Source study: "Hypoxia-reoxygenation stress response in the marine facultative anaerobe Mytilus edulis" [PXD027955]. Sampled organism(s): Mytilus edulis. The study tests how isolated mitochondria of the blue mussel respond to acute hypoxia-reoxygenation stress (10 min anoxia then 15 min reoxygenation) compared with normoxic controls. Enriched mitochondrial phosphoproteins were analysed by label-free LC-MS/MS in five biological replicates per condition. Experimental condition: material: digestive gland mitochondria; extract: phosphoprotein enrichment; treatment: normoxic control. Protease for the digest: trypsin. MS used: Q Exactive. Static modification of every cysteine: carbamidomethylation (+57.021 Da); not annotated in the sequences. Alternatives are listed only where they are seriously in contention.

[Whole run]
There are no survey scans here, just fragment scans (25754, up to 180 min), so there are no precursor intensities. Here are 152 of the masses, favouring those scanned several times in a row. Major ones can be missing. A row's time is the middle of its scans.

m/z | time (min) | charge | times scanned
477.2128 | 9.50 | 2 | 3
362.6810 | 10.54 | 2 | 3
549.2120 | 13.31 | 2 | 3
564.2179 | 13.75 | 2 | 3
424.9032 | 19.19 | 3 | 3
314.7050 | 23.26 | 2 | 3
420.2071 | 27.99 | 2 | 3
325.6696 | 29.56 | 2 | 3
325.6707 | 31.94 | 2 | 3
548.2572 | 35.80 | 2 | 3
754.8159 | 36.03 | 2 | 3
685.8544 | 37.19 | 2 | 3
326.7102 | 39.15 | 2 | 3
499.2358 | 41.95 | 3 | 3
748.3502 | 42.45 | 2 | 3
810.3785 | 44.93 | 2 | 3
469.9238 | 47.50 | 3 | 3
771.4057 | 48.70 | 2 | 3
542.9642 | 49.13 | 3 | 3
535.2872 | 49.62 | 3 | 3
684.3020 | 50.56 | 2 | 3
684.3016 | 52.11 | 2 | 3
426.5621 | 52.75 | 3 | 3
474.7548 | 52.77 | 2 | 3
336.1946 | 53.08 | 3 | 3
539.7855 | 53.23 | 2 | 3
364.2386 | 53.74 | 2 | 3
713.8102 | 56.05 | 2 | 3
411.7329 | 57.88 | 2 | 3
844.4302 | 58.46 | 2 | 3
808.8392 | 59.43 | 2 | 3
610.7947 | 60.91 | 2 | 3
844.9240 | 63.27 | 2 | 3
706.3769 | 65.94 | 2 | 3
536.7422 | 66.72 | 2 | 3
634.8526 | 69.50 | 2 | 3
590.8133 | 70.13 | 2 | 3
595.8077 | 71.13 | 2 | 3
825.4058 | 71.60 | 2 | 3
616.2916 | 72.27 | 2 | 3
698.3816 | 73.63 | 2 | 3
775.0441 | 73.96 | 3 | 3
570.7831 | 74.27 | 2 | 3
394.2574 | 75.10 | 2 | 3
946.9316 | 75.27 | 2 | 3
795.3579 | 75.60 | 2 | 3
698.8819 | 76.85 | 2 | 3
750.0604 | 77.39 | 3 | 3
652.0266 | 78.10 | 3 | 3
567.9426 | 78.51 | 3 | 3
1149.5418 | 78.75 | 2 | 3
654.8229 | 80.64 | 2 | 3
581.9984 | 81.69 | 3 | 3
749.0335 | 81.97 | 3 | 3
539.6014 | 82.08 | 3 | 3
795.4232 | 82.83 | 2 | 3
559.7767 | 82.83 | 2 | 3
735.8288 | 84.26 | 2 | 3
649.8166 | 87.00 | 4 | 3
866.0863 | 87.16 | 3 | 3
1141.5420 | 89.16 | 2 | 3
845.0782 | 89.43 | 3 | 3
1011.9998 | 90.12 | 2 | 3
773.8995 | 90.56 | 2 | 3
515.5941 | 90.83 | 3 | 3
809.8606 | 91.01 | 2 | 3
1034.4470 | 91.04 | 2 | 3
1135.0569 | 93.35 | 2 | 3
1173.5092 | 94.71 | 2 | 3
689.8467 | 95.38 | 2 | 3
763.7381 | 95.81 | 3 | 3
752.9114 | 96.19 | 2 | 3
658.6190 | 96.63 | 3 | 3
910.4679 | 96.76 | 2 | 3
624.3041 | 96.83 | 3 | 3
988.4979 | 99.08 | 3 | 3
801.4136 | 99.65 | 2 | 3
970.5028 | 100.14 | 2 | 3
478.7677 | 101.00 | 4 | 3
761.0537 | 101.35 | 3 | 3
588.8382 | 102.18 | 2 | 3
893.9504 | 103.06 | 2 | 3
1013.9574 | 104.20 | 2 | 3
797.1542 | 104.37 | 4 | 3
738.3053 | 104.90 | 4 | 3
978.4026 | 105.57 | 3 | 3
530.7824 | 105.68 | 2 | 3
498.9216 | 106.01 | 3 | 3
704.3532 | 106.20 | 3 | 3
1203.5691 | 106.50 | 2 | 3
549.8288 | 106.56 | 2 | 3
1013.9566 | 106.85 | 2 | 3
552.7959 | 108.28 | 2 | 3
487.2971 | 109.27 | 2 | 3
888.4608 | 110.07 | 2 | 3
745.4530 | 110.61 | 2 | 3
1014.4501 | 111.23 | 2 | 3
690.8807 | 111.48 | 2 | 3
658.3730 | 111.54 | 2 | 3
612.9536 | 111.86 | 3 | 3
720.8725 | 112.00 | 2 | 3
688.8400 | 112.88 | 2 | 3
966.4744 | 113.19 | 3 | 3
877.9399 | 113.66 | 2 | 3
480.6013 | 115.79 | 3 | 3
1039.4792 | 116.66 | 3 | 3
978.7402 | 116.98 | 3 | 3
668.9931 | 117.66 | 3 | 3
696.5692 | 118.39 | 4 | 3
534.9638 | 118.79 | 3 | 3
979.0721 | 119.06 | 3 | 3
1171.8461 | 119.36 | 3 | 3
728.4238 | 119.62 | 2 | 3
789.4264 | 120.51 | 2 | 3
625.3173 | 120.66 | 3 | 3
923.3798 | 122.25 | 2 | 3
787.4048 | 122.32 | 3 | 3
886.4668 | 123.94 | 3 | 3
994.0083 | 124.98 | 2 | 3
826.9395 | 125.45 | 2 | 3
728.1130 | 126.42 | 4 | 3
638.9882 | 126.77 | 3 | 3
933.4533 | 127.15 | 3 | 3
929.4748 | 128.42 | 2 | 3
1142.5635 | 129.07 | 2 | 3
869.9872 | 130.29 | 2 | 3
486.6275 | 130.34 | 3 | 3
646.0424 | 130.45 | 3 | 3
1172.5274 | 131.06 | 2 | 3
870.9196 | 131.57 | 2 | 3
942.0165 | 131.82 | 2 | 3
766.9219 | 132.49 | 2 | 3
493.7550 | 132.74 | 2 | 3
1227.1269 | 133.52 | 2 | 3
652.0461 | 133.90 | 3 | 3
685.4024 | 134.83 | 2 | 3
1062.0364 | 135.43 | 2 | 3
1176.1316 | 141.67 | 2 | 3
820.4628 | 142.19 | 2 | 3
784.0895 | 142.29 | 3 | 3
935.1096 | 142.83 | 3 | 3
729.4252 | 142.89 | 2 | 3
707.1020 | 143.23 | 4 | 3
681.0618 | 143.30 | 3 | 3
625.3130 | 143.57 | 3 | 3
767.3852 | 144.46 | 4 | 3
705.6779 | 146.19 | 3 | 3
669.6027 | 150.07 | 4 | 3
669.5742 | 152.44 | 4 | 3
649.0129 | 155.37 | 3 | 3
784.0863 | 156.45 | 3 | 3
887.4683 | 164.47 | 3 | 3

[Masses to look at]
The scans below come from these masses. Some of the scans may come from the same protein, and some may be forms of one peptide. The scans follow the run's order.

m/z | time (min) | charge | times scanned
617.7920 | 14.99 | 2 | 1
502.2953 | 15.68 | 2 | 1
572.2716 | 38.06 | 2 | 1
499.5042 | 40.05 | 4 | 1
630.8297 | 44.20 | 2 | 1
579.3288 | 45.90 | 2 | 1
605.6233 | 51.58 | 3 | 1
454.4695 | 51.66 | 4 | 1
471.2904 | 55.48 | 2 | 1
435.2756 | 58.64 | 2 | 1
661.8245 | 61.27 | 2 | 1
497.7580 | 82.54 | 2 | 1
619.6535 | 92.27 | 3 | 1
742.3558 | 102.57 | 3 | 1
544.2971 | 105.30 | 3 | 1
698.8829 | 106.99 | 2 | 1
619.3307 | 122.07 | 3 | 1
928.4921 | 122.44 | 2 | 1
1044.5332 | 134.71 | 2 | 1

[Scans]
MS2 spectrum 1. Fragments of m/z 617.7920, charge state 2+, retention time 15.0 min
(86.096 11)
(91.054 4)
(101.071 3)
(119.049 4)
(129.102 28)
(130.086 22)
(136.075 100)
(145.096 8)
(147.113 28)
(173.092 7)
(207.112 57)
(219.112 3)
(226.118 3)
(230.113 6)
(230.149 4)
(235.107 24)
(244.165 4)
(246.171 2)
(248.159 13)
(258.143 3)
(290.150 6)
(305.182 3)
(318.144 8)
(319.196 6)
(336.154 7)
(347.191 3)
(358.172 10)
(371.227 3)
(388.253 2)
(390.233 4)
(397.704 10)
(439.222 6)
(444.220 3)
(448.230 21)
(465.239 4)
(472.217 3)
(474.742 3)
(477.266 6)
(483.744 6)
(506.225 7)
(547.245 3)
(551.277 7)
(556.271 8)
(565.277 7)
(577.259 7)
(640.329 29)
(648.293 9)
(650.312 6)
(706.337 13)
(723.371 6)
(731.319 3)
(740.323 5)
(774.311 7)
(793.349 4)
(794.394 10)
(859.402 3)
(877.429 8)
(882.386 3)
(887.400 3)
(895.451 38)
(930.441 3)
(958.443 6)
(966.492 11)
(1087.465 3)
Putative IDs: no reliable match

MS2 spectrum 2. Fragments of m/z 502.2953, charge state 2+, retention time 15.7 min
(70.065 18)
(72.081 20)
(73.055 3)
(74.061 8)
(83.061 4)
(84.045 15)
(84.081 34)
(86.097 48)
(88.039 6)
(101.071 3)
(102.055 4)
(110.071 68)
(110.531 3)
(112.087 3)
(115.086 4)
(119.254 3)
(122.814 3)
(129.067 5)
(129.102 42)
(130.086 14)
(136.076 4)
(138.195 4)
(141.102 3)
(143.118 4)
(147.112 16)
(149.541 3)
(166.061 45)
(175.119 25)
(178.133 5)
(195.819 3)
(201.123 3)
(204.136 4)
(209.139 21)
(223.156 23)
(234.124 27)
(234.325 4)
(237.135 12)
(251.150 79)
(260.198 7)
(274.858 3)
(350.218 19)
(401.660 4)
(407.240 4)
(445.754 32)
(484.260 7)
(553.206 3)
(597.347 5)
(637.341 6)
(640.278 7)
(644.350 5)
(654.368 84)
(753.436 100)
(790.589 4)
Putative IDs:
1. IHVGIAHTR	99%
From: glutamine--fructose-6-phosphate transaminase (isomerizing) (MEDL_32506, A0A8S3SJS4)
Peaks accounted for: immonium V (72.081), immonium T (74.061), immonium L/I (86.097), immonium H (110.071), immonium R-NH3 (112.087), y(1) (175.119), HV-CO internal (209.139), a(2) (223.156), y(4)-NH3^2 (234.124), HV internal (237.135), b(2) (251.150), b(3) (350.218), b(4) (407.240), y(8)^2 (445.754), y(4) (484.260), y(5) (597.347), y(6)-NH3 (637.341), y(6) (654.368), y(7) (753.436)

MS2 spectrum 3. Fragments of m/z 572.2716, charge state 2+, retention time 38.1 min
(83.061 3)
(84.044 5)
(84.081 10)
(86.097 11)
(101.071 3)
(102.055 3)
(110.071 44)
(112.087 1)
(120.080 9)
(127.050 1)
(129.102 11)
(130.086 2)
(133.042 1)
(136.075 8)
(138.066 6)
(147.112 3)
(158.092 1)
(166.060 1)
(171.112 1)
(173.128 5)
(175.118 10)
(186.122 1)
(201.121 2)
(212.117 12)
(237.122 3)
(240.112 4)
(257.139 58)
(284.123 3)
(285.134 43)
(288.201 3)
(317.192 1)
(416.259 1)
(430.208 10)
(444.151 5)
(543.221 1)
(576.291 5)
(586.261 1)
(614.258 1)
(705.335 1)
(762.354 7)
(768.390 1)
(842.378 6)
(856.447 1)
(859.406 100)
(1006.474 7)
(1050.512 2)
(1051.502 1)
Putative IDs:
1. HFPGECVAAR	99%
From: glutamine--fructose-6-phosphate transaminase (isomerizing) (MEDL_32506, A0A8S3SJS4)
Peaks accounted for: immonium E-H2O (84.044), immonium E (102.055), immonium H (110.071), immonium R-NH3 (112.087), immonium F (120.080), immonium C(cam) (133.042), y(1)-NH3 (158.092), VA internal (171.112), y(1) (175.118), a(2) (257.139), PGE internal (284.123), b(2) (285.134), y(3) (317.192), y(4) (416.259), y(8)^2 (430.208), PGEC internal (444.151), PGECV internal (543.221), y(5) (576.291), PGECVA internal (614.258), y(6) (705.335), y(7) (762.354), y(8)-NH3 (842.378), y(8) (859.406), y(9) (1006.474)

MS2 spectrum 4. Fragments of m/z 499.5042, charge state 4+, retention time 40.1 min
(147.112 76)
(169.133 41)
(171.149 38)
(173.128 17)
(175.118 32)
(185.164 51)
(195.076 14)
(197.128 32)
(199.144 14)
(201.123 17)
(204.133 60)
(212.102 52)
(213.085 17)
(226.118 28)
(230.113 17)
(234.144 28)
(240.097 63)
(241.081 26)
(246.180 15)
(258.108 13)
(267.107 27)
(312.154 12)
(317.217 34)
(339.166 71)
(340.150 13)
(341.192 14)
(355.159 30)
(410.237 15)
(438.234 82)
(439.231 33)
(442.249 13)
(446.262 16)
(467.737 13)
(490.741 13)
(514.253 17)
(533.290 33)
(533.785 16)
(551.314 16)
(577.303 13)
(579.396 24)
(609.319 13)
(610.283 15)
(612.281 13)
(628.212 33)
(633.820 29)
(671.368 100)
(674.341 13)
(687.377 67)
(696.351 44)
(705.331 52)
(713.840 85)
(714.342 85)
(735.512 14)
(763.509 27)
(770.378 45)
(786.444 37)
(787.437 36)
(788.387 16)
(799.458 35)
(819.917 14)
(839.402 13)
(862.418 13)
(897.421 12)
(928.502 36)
Putative IDs:
1. QEVVICNSHEKPQELGK	99%
From: RNA helicase (MEDL_34609, A0A8S3SL76)
Peaks accounted for: y(1) (147.112), VV-CO internal (171.149), VV internal (199.144), y(2) (204.133), PQ internal (226.118), a(2) (230.113), b(2)-H2O (240.097), b(2)-NH3 (241.081), b(2) (258.108), HE internal (267.107), y(3) (317.217), b(3)-H2O (339.166), b(3)-NH3 (340.150), PQE internal (355.159), b(4)-H2O (438.234), y(4) (446.262), y(9)^2 (533.290), b(5)-H2O (551.314), y(11)^2 (633.820), y(6) (671.368), y(12)-NH3^2 (705.331), y(12)^2 (713.840), y(12)^2 isotope (714.342), y(13)^2 (770.378), y(7) (799.458), y(14)^2 (819.917), y(8) (928.502)

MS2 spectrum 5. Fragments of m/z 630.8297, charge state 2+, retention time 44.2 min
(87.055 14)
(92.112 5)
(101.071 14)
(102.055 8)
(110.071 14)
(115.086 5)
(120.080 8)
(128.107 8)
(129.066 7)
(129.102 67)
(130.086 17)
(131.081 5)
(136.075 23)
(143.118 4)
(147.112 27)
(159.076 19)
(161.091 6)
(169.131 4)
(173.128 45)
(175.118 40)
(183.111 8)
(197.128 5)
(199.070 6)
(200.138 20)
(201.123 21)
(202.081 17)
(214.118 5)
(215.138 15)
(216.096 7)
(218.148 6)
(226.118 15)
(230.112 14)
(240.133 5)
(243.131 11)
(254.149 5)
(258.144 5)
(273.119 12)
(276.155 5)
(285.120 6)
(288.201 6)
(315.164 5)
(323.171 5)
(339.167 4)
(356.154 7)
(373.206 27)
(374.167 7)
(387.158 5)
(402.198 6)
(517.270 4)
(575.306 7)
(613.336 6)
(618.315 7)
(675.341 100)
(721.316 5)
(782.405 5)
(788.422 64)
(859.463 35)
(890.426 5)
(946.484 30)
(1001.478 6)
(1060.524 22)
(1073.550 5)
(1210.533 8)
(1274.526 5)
Putative IDs:
1. VTNSAIGTINDR	99%
From: LBP (MEDL_22794, A0A8S3RH79)
Peaks accounted for: immonium N (87.055), SA-CO internal (131.081), SA internal (159.076), a(2) (173.128), y(1) (175.118), b(2)-H2O (183.111), TI-H2O internal (197.128), b(2) (201.123), NS internal (202.081), TI internal (215.138), TN internal (216.096), y(2)-NH3 (273.119), b(3) (315.164), TNSA internal (374.167), y(3)-NH3 (387.158), b(4) (402.198), y(4) (517.270), y(5) (618.315), y(6) (675.341), y(7) (788.422), y(8) (859.463), y(9) (946.484), y(10) (1060.524)

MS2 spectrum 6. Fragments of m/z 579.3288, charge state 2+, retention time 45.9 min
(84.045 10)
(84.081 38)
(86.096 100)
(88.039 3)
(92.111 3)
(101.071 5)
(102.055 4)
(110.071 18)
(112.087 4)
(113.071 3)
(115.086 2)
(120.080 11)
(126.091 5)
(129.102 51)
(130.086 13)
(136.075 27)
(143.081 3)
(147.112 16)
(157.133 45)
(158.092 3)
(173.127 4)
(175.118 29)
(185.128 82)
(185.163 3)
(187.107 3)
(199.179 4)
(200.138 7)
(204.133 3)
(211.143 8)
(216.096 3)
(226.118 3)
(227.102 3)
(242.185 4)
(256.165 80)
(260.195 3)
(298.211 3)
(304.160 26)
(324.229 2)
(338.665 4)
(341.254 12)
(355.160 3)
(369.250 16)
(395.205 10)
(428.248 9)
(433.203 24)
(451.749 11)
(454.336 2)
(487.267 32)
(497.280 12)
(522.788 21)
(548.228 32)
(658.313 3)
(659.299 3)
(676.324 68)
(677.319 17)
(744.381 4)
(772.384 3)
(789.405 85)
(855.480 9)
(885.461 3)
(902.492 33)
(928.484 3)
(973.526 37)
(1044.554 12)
Putative IDs: no reliable match

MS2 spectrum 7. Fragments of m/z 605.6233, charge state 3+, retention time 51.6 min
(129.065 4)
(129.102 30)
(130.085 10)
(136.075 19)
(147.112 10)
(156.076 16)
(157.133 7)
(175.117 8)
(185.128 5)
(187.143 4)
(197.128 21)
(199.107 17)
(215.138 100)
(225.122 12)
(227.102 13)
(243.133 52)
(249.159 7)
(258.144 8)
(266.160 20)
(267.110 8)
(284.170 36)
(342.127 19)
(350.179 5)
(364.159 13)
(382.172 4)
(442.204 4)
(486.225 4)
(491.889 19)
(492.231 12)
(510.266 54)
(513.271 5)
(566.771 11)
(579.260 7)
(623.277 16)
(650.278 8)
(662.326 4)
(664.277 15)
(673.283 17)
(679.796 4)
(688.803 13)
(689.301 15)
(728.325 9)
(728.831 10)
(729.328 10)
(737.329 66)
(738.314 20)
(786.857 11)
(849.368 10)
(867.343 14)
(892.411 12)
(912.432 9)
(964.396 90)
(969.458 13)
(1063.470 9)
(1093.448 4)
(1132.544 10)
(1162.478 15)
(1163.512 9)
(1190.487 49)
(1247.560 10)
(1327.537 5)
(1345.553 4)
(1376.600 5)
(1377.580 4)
Putative IDs:
1. ELVPEDYSTRDPEHK	99%
From: Cyclin-Y,Cyclin-Y-like protein 1,Cyclin-Y-like protein 1-B,Cyclin-Y-like protein 2,Cyclin-Y-like protein 1-A,Putative cyclin-Y-like protein 3 (MEDL_48737, A0A8S3TRR8)
Peaks accounted for: y(1)-H2O (129.102), y(1)-NH3 (130.085), immonium Y (136.075), y(1) (147.112), VP internal (197.128), PE-CO internal (199.107), a(2) (215.138), b(2)-H2O (225.122), PE internal (227.102), b(2) (243.133), y(2)-H2O (266.160), EH internal (267.110), y(2) (284.170), PED internal (342.127), PEH internal (364.159), y(12)^3 (491.889), y(4) (510.266), y(9)^2 (566.771), y(11)-H2O^2 (679.796), y(11)^2 (688.803), y(11)^2 isotope (689.301), y(12)-H2O^2 (728.325), y(12)-H2O^2 isotope (728.831), y(12)-H2O^2 2nd isotope (729.328), y(12)^2 (737.329), y(13)^2 (786.857), y(10) (1247.560), y(11) (1376.600)

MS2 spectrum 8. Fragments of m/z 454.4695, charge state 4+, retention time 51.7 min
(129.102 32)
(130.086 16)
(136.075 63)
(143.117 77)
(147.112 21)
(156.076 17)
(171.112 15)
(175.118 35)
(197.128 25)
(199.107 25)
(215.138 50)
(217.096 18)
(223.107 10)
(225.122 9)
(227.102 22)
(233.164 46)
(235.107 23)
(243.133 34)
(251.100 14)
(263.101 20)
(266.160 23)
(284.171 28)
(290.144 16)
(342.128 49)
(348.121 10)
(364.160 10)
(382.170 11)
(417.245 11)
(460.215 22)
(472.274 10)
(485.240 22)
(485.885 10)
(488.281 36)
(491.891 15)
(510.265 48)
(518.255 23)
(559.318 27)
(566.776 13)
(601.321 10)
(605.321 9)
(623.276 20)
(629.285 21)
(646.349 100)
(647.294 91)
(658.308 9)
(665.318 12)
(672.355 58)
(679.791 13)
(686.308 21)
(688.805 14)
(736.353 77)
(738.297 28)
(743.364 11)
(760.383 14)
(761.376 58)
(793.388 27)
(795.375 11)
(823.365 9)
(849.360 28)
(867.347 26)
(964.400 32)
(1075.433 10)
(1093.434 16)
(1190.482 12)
Same neutral mass as scan 7, in a different charge state and at about the same time. Shared peaks include scan 7's b(2), y(1), y(2), y(4), y(9)^2, y(11)^2 and y(12)^3.
Putative IDs:
1. ELVPEDYSTRDPEHK	99%
From: Cyclin-Y,Cyclin-Y-like protein 1,Cyclin-Y-like protein 1-B,Cyclin-Y-like protein 2,Cyclin-Y-like protein 1-A,Putative cyclin-Y-like protein 3 (MEDL_48737, A0A8S3TRR8)
Peaks accounted for: y(1)-H2O (129.102), y(1)-NH3 (130.086), immonium Y (136.075), y(1) (147.112), a(2) (215.138), b(2)-H2O (225.122), b(2) (243.133), y(2)-H2O (266.160), y(2) (284.171), PED internal (342.128), PEH internal (364.160), STRD internal (460.215), y(8)^2 (485.240), y(12)^3 (491.891), y(4) (510.265), y(9)^2 (566.776), b(6)-H2O (665.318), y(11)^2 (688.805)

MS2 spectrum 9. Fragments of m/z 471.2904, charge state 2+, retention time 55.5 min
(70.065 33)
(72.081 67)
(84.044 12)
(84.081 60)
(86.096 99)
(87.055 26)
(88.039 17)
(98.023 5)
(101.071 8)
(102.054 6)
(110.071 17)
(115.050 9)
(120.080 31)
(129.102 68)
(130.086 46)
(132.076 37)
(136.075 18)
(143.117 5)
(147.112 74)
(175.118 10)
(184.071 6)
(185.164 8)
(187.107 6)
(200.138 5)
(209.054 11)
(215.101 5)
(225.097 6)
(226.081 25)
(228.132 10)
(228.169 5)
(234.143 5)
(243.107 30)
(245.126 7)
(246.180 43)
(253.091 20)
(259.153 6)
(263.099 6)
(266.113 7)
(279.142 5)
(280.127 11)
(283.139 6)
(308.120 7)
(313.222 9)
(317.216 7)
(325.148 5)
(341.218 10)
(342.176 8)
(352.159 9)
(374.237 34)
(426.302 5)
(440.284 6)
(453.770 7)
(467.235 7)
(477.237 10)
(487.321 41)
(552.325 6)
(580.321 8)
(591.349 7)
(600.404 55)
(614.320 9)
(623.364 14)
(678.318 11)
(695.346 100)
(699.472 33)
Putative IDs:
1. NQVILGGIK	99%
From: glutamine--fructose-6-phosphate transaminase (isomerizing) (MEDL_32506, A0A8S3SJS4)
Peaks accounted for: immonium V (72.081), immonium Q-NH3 (84.044), immonium K-NH3 (84.081), immonium L/I (86.096), a(1) (87.055), immonium Q (101.071), GG internal (115.050), y(1)-H2O (129.102), y(1)-NH3 (130.086), y(1) (147.112), QV-CO internal (200.138), b(2)-H2O (225.097), b(2)-NH3 (226.081), QV internal (228.132), b(2) (243.107), y(3) (317.216), b(3)-NH3 (325.148), QVI internal (341.218), b(3) (342.176), y(4) (374.237), y(5) (487.321), y(6) (600.404), y(7) (699.472)

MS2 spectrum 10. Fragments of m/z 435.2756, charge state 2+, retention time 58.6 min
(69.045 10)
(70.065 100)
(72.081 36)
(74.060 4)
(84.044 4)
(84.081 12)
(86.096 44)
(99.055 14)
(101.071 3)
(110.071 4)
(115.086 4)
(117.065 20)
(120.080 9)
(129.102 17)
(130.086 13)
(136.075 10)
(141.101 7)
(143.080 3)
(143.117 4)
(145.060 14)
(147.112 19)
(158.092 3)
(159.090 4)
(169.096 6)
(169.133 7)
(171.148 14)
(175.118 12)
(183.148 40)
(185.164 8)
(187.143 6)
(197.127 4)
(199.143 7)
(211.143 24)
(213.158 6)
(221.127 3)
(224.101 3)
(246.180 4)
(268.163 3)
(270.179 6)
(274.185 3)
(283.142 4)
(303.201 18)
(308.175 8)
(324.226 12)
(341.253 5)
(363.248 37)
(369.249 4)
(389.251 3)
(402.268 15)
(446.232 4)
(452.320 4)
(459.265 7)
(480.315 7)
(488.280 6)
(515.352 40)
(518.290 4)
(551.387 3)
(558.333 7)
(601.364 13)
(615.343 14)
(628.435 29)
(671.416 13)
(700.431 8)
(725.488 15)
Putative IDs:
1. GSPLLVGVK	99%
From: glutamine--fructose-6-phosphate transaminase (isomerizing) (MEDL_32506, A0A8S3SJS4)
Peaks accounted for: immonium P (70.065), immonium V (72.081), immonium K-NH3 (84.081), immonium L/I (86.096), a(2) (117.065), y(1)-H2O (129.102), y(1)-NH3 (130.086), b(2) (145.060), y(1) (147.112), PL-CO internal (183.148), LV-CO internal (185.164), PL internal (211.143), LV internal (213.158), b(3)-H2O (224.101), y(2) (246.180), LVG internal (270.179), y(3) (303.201), PLL internal (324.226), y(7)^2 (363.248), LVGV internal (369.249), y(4) (402.268), PLLVG internal (480.315), y(5) (515.352), y(6) (628.435), y(7) (725.488)
Probable second peptide in the scan: APVIEALR (2+), giving b(2) (169.096), y(1) (175.118), b(3) (268.163), y(4) (488.280), y(5) (601.364), y(6) (700.431)

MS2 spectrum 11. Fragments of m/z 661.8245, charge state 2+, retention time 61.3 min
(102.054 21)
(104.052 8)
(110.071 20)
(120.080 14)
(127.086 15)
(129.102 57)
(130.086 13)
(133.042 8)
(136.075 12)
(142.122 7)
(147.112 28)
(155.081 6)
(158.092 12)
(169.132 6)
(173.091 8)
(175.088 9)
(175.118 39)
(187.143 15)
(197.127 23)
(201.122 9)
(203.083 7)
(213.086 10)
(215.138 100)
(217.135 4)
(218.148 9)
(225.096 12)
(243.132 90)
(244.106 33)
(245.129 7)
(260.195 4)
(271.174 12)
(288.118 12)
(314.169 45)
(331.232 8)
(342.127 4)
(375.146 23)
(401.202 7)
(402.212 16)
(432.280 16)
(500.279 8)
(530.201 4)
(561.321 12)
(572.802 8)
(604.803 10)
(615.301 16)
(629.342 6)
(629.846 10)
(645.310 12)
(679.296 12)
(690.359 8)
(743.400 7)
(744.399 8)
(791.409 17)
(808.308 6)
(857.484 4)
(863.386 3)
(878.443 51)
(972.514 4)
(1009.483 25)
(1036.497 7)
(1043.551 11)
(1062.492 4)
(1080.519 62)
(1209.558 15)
Putative IDs:
1. LEAMSTEETLAK	90%
From: Cyclin-Y,Cyclin-Y-like protein 1,Cyclin-Y-like protein 1-B,Cyclin-Y-like protein 2,Cyclin-Y-like protein 1-A,Putative cyclin-Y-like protein 3 (MEDL_48737, A0A8S3TRR8)
Peaks accounted for: immonium E (102.054), immonium M (104.052), y(1)-H2O (129.102), y(1)-NH3 (130.086), y(1) (147.112), AM-CO internal (175.088), y(2)-NH3 (201.122), AM internal (203.083), a(2) (215.138), y(2) (218.148), b(2) (243.132), b(3) (314.169), y(3) (331.232), y(4) (432.280), y(5) (561.321), y(6) (690.359), y(7) (791.409), y(8) (878.443), y(9) (1009.483), y(10) (1080.519), y(11) (1209.558)

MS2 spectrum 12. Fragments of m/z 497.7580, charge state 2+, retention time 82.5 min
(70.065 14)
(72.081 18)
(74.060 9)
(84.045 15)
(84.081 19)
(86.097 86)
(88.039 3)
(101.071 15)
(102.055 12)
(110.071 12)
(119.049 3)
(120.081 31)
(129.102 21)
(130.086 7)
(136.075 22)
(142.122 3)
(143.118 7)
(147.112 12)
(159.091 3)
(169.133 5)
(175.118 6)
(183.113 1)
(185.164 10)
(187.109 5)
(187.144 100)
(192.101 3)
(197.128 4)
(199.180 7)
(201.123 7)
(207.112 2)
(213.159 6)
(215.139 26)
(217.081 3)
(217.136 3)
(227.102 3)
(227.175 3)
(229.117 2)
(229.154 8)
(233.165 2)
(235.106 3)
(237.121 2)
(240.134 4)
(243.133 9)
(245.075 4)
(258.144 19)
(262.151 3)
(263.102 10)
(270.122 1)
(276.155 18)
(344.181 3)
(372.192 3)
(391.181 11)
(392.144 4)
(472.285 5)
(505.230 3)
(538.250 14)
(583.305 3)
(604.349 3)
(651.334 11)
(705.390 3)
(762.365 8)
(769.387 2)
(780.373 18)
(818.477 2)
Putative IDs:
1. TLEIFDEK	99%
From: Cyclin-Y,Cyclin-Y-like protein 1,Cyclin-Y-like protein 1-B,Cyclin-Y-like protein 2,Cyclin-Y-like protein 1-A,Putative cyclin-Y-like protein 3 (MEDL_48737, A0A8S3TRR8)
Peaks accounted for: a(1) (74.060), immonium E-H2O (84.045), immonium K-NH3 (84.081), immonium L/I (86.097), immonium D (88.039), immonium E (102.055), immonium F (120.081), y(1)-H2O (129.102), y(1)-NH3 (130.086), y(1) (147.112), a(2) (187.144), b(2)-H2O (197.128), b(2) (215.139), DE-CO internal (217.081), FD-CO internal (235.106), LE internal (243.133), DE internal (245.075), y(2)-H2O (258.144), FD internal (263.102), y(2) (276.155), b(3) (344.181), y(3) (391.181), FDE internal (392.144), EIFD internal (505.230), y(4) (538.250), y(5) (651.334), y(6)-H2O (762.365), y(6) (780.373)

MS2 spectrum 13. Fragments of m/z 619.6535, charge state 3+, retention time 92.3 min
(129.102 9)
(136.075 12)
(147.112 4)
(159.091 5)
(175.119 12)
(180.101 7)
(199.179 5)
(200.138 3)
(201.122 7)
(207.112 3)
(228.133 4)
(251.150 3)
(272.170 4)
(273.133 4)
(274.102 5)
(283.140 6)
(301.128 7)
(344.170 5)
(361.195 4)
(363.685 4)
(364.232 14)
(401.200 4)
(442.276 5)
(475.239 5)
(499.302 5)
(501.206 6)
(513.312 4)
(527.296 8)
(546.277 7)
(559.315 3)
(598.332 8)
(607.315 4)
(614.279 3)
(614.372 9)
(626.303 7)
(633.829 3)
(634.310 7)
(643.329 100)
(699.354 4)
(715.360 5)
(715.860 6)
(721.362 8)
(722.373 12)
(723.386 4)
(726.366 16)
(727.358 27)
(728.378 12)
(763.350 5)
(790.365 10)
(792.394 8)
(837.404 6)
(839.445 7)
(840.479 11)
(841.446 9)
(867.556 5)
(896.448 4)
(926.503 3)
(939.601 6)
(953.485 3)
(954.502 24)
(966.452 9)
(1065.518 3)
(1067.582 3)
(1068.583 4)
Putative IDs:
1. LLHYAEINIM(+15.99)PANWR	99%
From: Cyclin-Y,Cyclin-Y-like protein 1,Cyclin-Y-like protein 1-B,Cyclin-Y-like protein 2,Cyclin-Y-like protein 1-A,Putative cyclin-Y-like protein 3 (MEDL_48737, A0A8S3TRR8)
Peaks accounted for: immonium Y (136.075), immonium W (159.091), y(1) (175.119), a(2) (199.179), IN-CO internal (200.138), IN internal (228.133), LH internal (251.150), HY-CO internal (273.133), PAN internal (283.140), HY internal (301.128), y(2)-NH3 (344.170), y(2) (361.195), b(3) (364.232), y(3) (475.239), a(4) (499.302), HYAE internal (501.206), b(4) (527.296), y(4) (546.277), b(5) (598.332), y(5)-NH3 (626.303), y(5) (643.329), y(6)-CH4SO (726.366), y(6) (790.365), y(7)-CH4SO (839.445), a(8) (926.503), y(8)-CH4SO (953.485), b(8) (954.502), b(9) (1067.582), b(9) isotope (1068.583)

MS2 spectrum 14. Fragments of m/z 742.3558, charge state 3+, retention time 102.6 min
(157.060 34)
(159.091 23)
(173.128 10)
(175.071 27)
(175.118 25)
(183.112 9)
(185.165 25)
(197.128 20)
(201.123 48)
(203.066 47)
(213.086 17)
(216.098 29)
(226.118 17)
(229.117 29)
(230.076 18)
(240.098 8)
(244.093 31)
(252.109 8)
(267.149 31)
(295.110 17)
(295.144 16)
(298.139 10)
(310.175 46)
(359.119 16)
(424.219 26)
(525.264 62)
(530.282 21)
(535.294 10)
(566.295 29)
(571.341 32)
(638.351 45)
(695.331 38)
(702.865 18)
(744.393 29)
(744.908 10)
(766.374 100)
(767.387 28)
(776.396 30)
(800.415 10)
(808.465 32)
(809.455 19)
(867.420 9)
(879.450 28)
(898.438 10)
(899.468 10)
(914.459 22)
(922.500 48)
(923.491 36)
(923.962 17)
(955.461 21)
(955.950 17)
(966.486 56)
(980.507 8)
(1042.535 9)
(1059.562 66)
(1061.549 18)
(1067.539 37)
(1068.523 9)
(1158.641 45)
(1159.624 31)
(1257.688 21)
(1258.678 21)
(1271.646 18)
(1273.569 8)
Putative IDs:
1. SDLDNEFM(+15.99)VVHNGIITNYK	99%
From: glutamine--fructose-6-phosphate transaminase (isomerizing) (MEDL_32506, A0A8S3SJS4)
Peaks accounted for: a(2) (175.071), b(2) (203.066), b(3)-H2O (298.139), y(2) (310.175), DNE internal (359.119), y(3) (424.219), y(4) (525.264), y(9)^2 (530.282), y(5) (638.351), y(12)^2 (702.865), y(13)-H2O^2 (767.387), y(13)^2 (776.396), y(7) (808.465), y(8) (922.500), y(16)^2 (955.461), y(9)-NH3 (1042.535), y(9) (1059.562), y(10) (1158.641), y(11) (1257.688)

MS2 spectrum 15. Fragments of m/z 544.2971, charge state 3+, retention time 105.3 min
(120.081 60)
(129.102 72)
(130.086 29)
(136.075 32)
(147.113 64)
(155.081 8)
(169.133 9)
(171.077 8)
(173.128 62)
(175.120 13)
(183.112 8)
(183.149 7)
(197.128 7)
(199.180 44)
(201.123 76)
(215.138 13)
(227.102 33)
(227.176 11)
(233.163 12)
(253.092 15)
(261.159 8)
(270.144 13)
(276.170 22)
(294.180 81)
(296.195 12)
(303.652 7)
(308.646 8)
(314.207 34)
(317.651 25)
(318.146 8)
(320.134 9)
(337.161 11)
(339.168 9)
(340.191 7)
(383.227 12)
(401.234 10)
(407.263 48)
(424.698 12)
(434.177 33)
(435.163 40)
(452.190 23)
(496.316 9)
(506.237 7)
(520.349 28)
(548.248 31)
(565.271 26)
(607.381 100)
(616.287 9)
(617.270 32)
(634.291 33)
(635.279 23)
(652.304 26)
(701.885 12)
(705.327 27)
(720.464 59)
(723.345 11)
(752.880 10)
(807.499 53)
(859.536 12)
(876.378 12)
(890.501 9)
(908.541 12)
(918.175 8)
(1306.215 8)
Putative IDs:
1. QAHDLSATSLSLLFK	99%
From: CASP2 (MEDL_18066, A0A8S3R4B8)
Peaks accounted for: immonium F (120.081), y(1)-H2O (129.102), y(1)-NH3 (130.086), y(1) (147.113), LS-CO internal (173.128), LS-H2O internal (183.112), LL-CO internal (199.180), LS internal (201.123), LL internal (227.176), LF-CO internal (233.163), HD internal (253.092), LF internal (261.159), y(2)-H2O (276.170), y(2) (294.180), LSL-H2O internal (296.195), LSL internal (314.207), b(6)-H2O^2 (317.651), b(6)-NH3^2 (318.146), b(3)-NH3 (320.134), b(3) (337.161), y(3) (407.263), b(4)-H2O (434.177), b(4)-NH3 (435.163), b(4) (452.190), y(4) (520.349), b(5)-NH3 (548.248), b(5) (565.271), y(5) (607.381), b(6)-H2O (634.291), b(6)-NH3 (635.279), b(6) (652.304), b(7)-H2O (705.327), y(6) (720.464), b(7) (723.345), y(7) (807.499), y(8) (908.541)

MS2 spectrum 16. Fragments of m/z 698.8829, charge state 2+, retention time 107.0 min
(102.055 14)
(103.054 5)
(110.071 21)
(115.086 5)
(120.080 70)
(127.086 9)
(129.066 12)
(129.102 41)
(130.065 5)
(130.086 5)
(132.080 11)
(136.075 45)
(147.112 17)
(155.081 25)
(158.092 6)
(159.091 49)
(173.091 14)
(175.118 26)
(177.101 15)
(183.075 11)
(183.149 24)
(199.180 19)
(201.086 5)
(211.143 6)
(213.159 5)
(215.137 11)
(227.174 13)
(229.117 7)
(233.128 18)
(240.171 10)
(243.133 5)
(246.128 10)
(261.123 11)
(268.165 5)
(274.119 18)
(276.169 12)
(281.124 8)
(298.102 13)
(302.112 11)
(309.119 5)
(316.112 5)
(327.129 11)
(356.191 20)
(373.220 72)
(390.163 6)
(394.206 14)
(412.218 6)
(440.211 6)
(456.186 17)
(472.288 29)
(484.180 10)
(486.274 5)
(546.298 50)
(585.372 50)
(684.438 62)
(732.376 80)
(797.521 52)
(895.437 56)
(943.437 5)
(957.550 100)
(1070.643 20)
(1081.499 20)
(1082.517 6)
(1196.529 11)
Putative IDs:
1. GDGPICLVLVPTR	99%
From: RNA helicase (MEDL_34609, A0A8S3SL76)
Peaks accounted for: y(1)-NH3 (158.092), y(1) (175.118), GPI internal (268.165), y(2) (276.169), b(4)-H2O (309.119), b(4) (327.129), y(3)-NH3 (356.191), y(3) (373.220), a(5) (412.218), b(5) (440.211), y(4) (472.288), ICLV internal (486.274), y(5) (585.372), y(6) (684.438), y(7) (797.521), y(8) (957.550), y(9) (1070.643)

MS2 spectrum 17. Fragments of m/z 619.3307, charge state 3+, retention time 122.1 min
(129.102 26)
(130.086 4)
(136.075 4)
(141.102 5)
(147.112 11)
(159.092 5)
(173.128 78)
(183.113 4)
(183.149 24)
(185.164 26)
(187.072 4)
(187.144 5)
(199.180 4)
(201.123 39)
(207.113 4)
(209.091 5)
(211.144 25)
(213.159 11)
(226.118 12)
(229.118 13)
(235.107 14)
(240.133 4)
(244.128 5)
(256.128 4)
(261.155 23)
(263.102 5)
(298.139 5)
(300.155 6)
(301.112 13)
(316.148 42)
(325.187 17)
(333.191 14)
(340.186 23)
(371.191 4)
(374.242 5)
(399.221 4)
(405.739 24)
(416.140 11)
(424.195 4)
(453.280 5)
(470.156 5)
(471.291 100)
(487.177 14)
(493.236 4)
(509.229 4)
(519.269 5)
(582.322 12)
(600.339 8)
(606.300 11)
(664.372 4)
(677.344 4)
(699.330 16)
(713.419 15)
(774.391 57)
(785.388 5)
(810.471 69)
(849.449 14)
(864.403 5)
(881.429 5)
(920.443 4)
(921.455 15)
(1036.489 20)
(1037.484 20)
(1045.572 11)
Putative IDs:
1. VLADANDLSFPLEPLNK	99%
From: Cyclin-Y,Cyclin-Y-like protein 1,Cyclin-Y-like protein 1-B,Cyclin-Y-like protein 2,Cyclin-Y-like protein 1-A,Putative cyclin-Y-like protein 3 (MEDL_48737, A0A8S3TRR8)
Peaks accounted for: y(1)-H2O (129.102), y(1)-NH3 (130.086), y(1) (147.112), a(2) (185.164), b(2) (213.159), y(2)-NH3 (244.128), y(2) (261.155), DLS-H2O internal (298.139), LAD internal (300.155), DAN internal (301.112), DLS internal (316.148), PLN internal (325.187), PLE internal (340.186), LADA internal (371.191), y(3) (374.242), b(4) (399.221), y(7)^2 (405.739), DAND internal (416.140), y(4)-H2O (453.280), y(4) (471.291), y(5)-H2O (582.322), y(5) (600.339), b(7) (699.330), y(6) (713.419), y(7) (810.471), b(9)-H2O (881.429)

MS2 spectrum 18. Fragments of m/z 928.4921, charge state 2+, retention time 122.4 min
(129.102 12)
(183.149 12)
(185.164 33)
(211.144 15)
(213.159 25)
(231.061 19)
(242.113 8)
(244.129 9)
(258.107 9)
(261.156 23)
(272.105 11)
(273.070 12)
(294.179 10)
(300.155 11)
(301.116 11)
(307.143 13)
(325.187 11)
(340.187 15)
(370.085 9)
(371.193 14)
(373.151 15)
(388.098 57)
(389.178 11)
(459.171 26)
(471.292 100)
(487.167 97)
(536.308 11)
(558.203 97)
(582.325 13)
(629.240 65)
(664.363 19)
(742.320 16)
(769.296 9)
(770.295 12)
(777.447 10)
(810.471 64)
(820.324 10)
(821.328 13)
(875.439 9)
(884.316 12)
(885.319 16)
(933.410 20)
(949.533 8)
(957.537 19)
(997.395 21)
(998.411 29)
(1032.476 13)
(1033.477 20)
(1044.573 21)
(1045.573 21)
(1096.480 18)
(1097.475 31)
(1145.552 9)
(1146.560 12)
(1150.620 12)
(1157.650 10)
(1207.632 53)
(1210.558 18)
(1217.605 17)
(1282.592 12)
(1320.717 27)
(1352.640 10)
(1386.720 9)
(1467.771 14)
Same neutral mass as scan 17, at another charge and at about the same time. Recurring here: scan 17's b(2), y(2), y(4) and y(7).
Putative IDs:
1. VLADANDLSFPLEPLNK	99%
From: Cyclin-Y,Cyclin-Y-like protein 1,Cyclin-Y-like protein 1-B,Cyclin-Y-like protein 2,Cyclin-Y-like protein 1-A,Putative cyclin-Y-like protein 3 (MEDL_48737, A0A8S3TRR8)
Peaks accounted for: y(1)-H2O (129.102), a(2) (185.164), b(2) (213.159), y(2)-NH3 (244.129), ADA internal (258.107), y(2) (261.156), LAD internal (300.155), DAN internal (301.116), PLN internal (325.187), PLE internal (340.187), LADA internal (371.193), y(4) (471.292), y(5)-H2O (582.325), y(7) (810.471), y(8) (957.537), y(9) (1044.573), y(9) isotope (1045.573), y(10) (1157.650), y(12) (1386.720)
Probable second peptide in the scan: MSATFIGNSTAIQELFK (2+), giving y(2) (294.179), y(4) (536.308), y(5) (664.363), y(6) (777.447), y(8) (949.533), y(11) (1207.632), y(12) (1320.717)

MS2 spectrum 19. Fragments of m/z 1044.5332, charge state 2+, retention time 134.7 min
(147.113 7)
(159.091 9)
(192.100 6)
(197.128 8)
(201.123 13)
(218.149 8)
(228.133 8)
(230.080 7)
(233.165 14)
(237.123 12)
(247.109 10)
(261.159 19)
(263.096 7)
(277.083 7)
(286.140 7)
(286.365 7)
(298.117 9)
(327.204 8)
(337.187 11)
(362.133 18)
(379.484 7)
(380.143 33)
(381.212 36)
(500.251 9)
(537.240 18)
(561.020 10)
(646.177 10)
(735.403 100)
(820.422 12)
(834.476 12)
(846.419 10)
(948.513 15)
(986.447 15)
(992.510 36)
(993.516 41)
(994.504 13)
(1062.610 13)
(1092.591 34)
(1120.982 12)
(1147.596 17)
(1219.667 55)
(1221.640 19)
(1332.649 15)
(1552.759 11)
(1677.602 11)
Putative IDs:
1. FLEM(+15.99)IDFNINVPASVYAK isolated at M+1	90%
From: Cyclin-Y,Cyclin-Y-like protein 1,Cyclin-Y-like protein 1-B,Cyclin-Y-like protein 2,Cyclin-Y-like protein 1-A,Putative cyclin-Y-like protein 3 (MEDL_48737, A0A8S3TRR8)
Peaks accounted for: y(1) (147.113), y(2)-NH3 (201.123), y(2) (218.149), a(2) (233.165), b(2) (261.159), INV internal (327.204), y(3) (381.212), b(4) (537.240), y(7) (735.403), y(8) (834.476), y(9) (948.513)

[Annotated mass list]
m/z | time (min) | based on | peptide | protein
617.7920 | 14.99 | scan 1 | unassigned | -
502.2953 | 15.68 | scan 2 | IHVGIAHTR | glutamine--fructose-6-phosphate transaminase (isomerizing) (A0A8S3SJS4)
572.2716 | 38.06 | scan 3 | HFPGECVAAR | glutamine--fructose-6-phosphate transaminase (isomerizing) (A0A8S3SJS4)
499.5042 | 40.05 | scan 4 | QEVVICNSHEKPQELGK | RNA helicase (A0A8S3SL76)
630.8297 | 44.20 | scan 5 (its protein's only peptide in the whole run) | VTNSAIGTINDR | LBP (A0A8S3RH79) (rests on one peptide)
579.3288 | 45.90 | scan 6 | unassigned | -
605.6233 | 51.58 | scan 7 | ELVPEDYSTRDPEHK | Cyclin-Y,Cyclin-Y-like protein 1,Cyclin-Y-like protein 1-B,Cyclin-Y-like protein 2,Cyclin-Y-like protein 1-A,Putative cyclin-Y-like protein 3 (A0A8S3TRR8)
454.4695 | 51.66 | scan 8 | ELVPEDYSTRDPEHK | Cyclin-Y,Cyclin-Y-like protein 1,Cyclin-Y-like protein 1-B,Cyclin-Y-like protein 2,Cyclin-Y-like protein 1-A,Putative cyclin-Y-like protein 3 (A0A8S3TRR8)
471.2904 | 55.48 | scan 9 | NQVILGGIK | glutamine--fructose-6-phosphate transaminase (isomerizing) (A0A8S3SJS4)
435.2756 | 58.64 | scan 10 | GSPLLVGVK | glutamine--fructose-6-phosphate transaminase (isomerizing) (A0A8S3SJS4)
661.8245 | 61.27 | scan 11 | LEAMSTEETLAK | Cyclin-Y,Cyclin-Y-like protein 1,Cyclin-Y-like protein 1-B,Cyclin-Y-like protein 2,Cyclin-Y-like protein 1-A,Putative cyclin-Y-like protein 3 (A0A8S3TRR8)
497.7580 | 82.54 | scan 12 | TLEIFDEK | Cyclin-Y,Cyclin-Y-like protein 1,Cyclin-Y-like protein 1-B,Cyclin-Y-like protein 2,Cyclin-Y-like protein 1-A,Putative cyclin-Y-like protein 3 (A0A8S3TRR8)
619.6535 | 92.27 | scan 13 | LLHYAEINIM(+15.99)PANWR | Cyclin-Y,Cyclin-Y-like protein 1,Cyclin-Y-like protein 1-B,Cyclin-Y-like protein 2,Cyclin-Y-like protein 1-A,Putative cyclin-Y-like protein 3 (A0A8S3TRR8)
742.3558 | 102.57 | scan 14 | SDLDNEFM(+15.99)VVHNGIITNYK | glutamine--fructose-6-phosphate transaminase (isomerizing) (A0A8S3SJS4)
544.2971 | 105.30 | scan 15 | QAHDLSATSLSLLFK | CASP2 (A0A8S3R4B8)
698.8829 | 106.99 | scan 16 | GDGPICLVLVPTR | RNA helicase (A0A8S3SL76)
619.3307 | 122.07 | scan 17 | VLADANDLSFPLEPLNK | Cyclin-Y,Cyclin-Y-like protein 1,Cyclin-Y-like protein 1-B,Cyclin-Y-like protein 2,Cyclin-Y-like protein 1-A,Putative cyclin-Y-like protein 3 (A0A8S3TRR8)
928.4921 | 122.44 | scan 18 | VLADANDLSFPLEPLNK | Cyclin-Y,Cyclin-Y-like protein 1,Cyclin-Y-like protein 1-B,Cyclin-Y-like protein 2,Cyclin-Y-like protein 1-A,Putative cyclin-Y-like protein 3 (A0A8S3TRR8)
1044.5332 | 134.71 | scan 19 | FLEM(+15.99)IDFNINVPASVYAK isolated at M+1 | Cyclin-Y,Cyclin-Y-like protein 1,Cyclin-Y-like protein 1-B,Cyclin-Y-like protein 2,Cyclin-Y-like protein 1-A,Putative cyclin-Y-like protein 3 (A0A8S3TRR8)

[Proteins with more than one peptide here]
- Scans 2, 3, 9, 10 and 14: 5 peptides of glutamine--fructose-6-phosphate transaminase (isomerizing) (MEDL_32506, A0A8S3SJS4). These scans cover residues 56-64, 81-99, 162-171, 173-181 and 335-343 of its 503 residues.
- Scans 4 and 16: 2 peptides of RNA helicase (MEDL_34609, A0A8S3SL76). These scans cover residues 331-343 and 481-497 of its 692 residues.
- Scans 7, 8, 11, 12, 13, 17, 18 and 19: 6 peptides of Cyclin-Y,Cyclin-Y-like protein 1,Cyclin-Y-like protein 1-B,Cyclin-Y-like protein 2,Cyclin-Y-like protein 1-A,Putative cyclin-Y-like protein 3 (MEDL_48737, A0A8S3TRR8). These scans cover residues 161-168, 175-189, 219-233, 276-293, 300-316 and 322-333 of its 360 residues.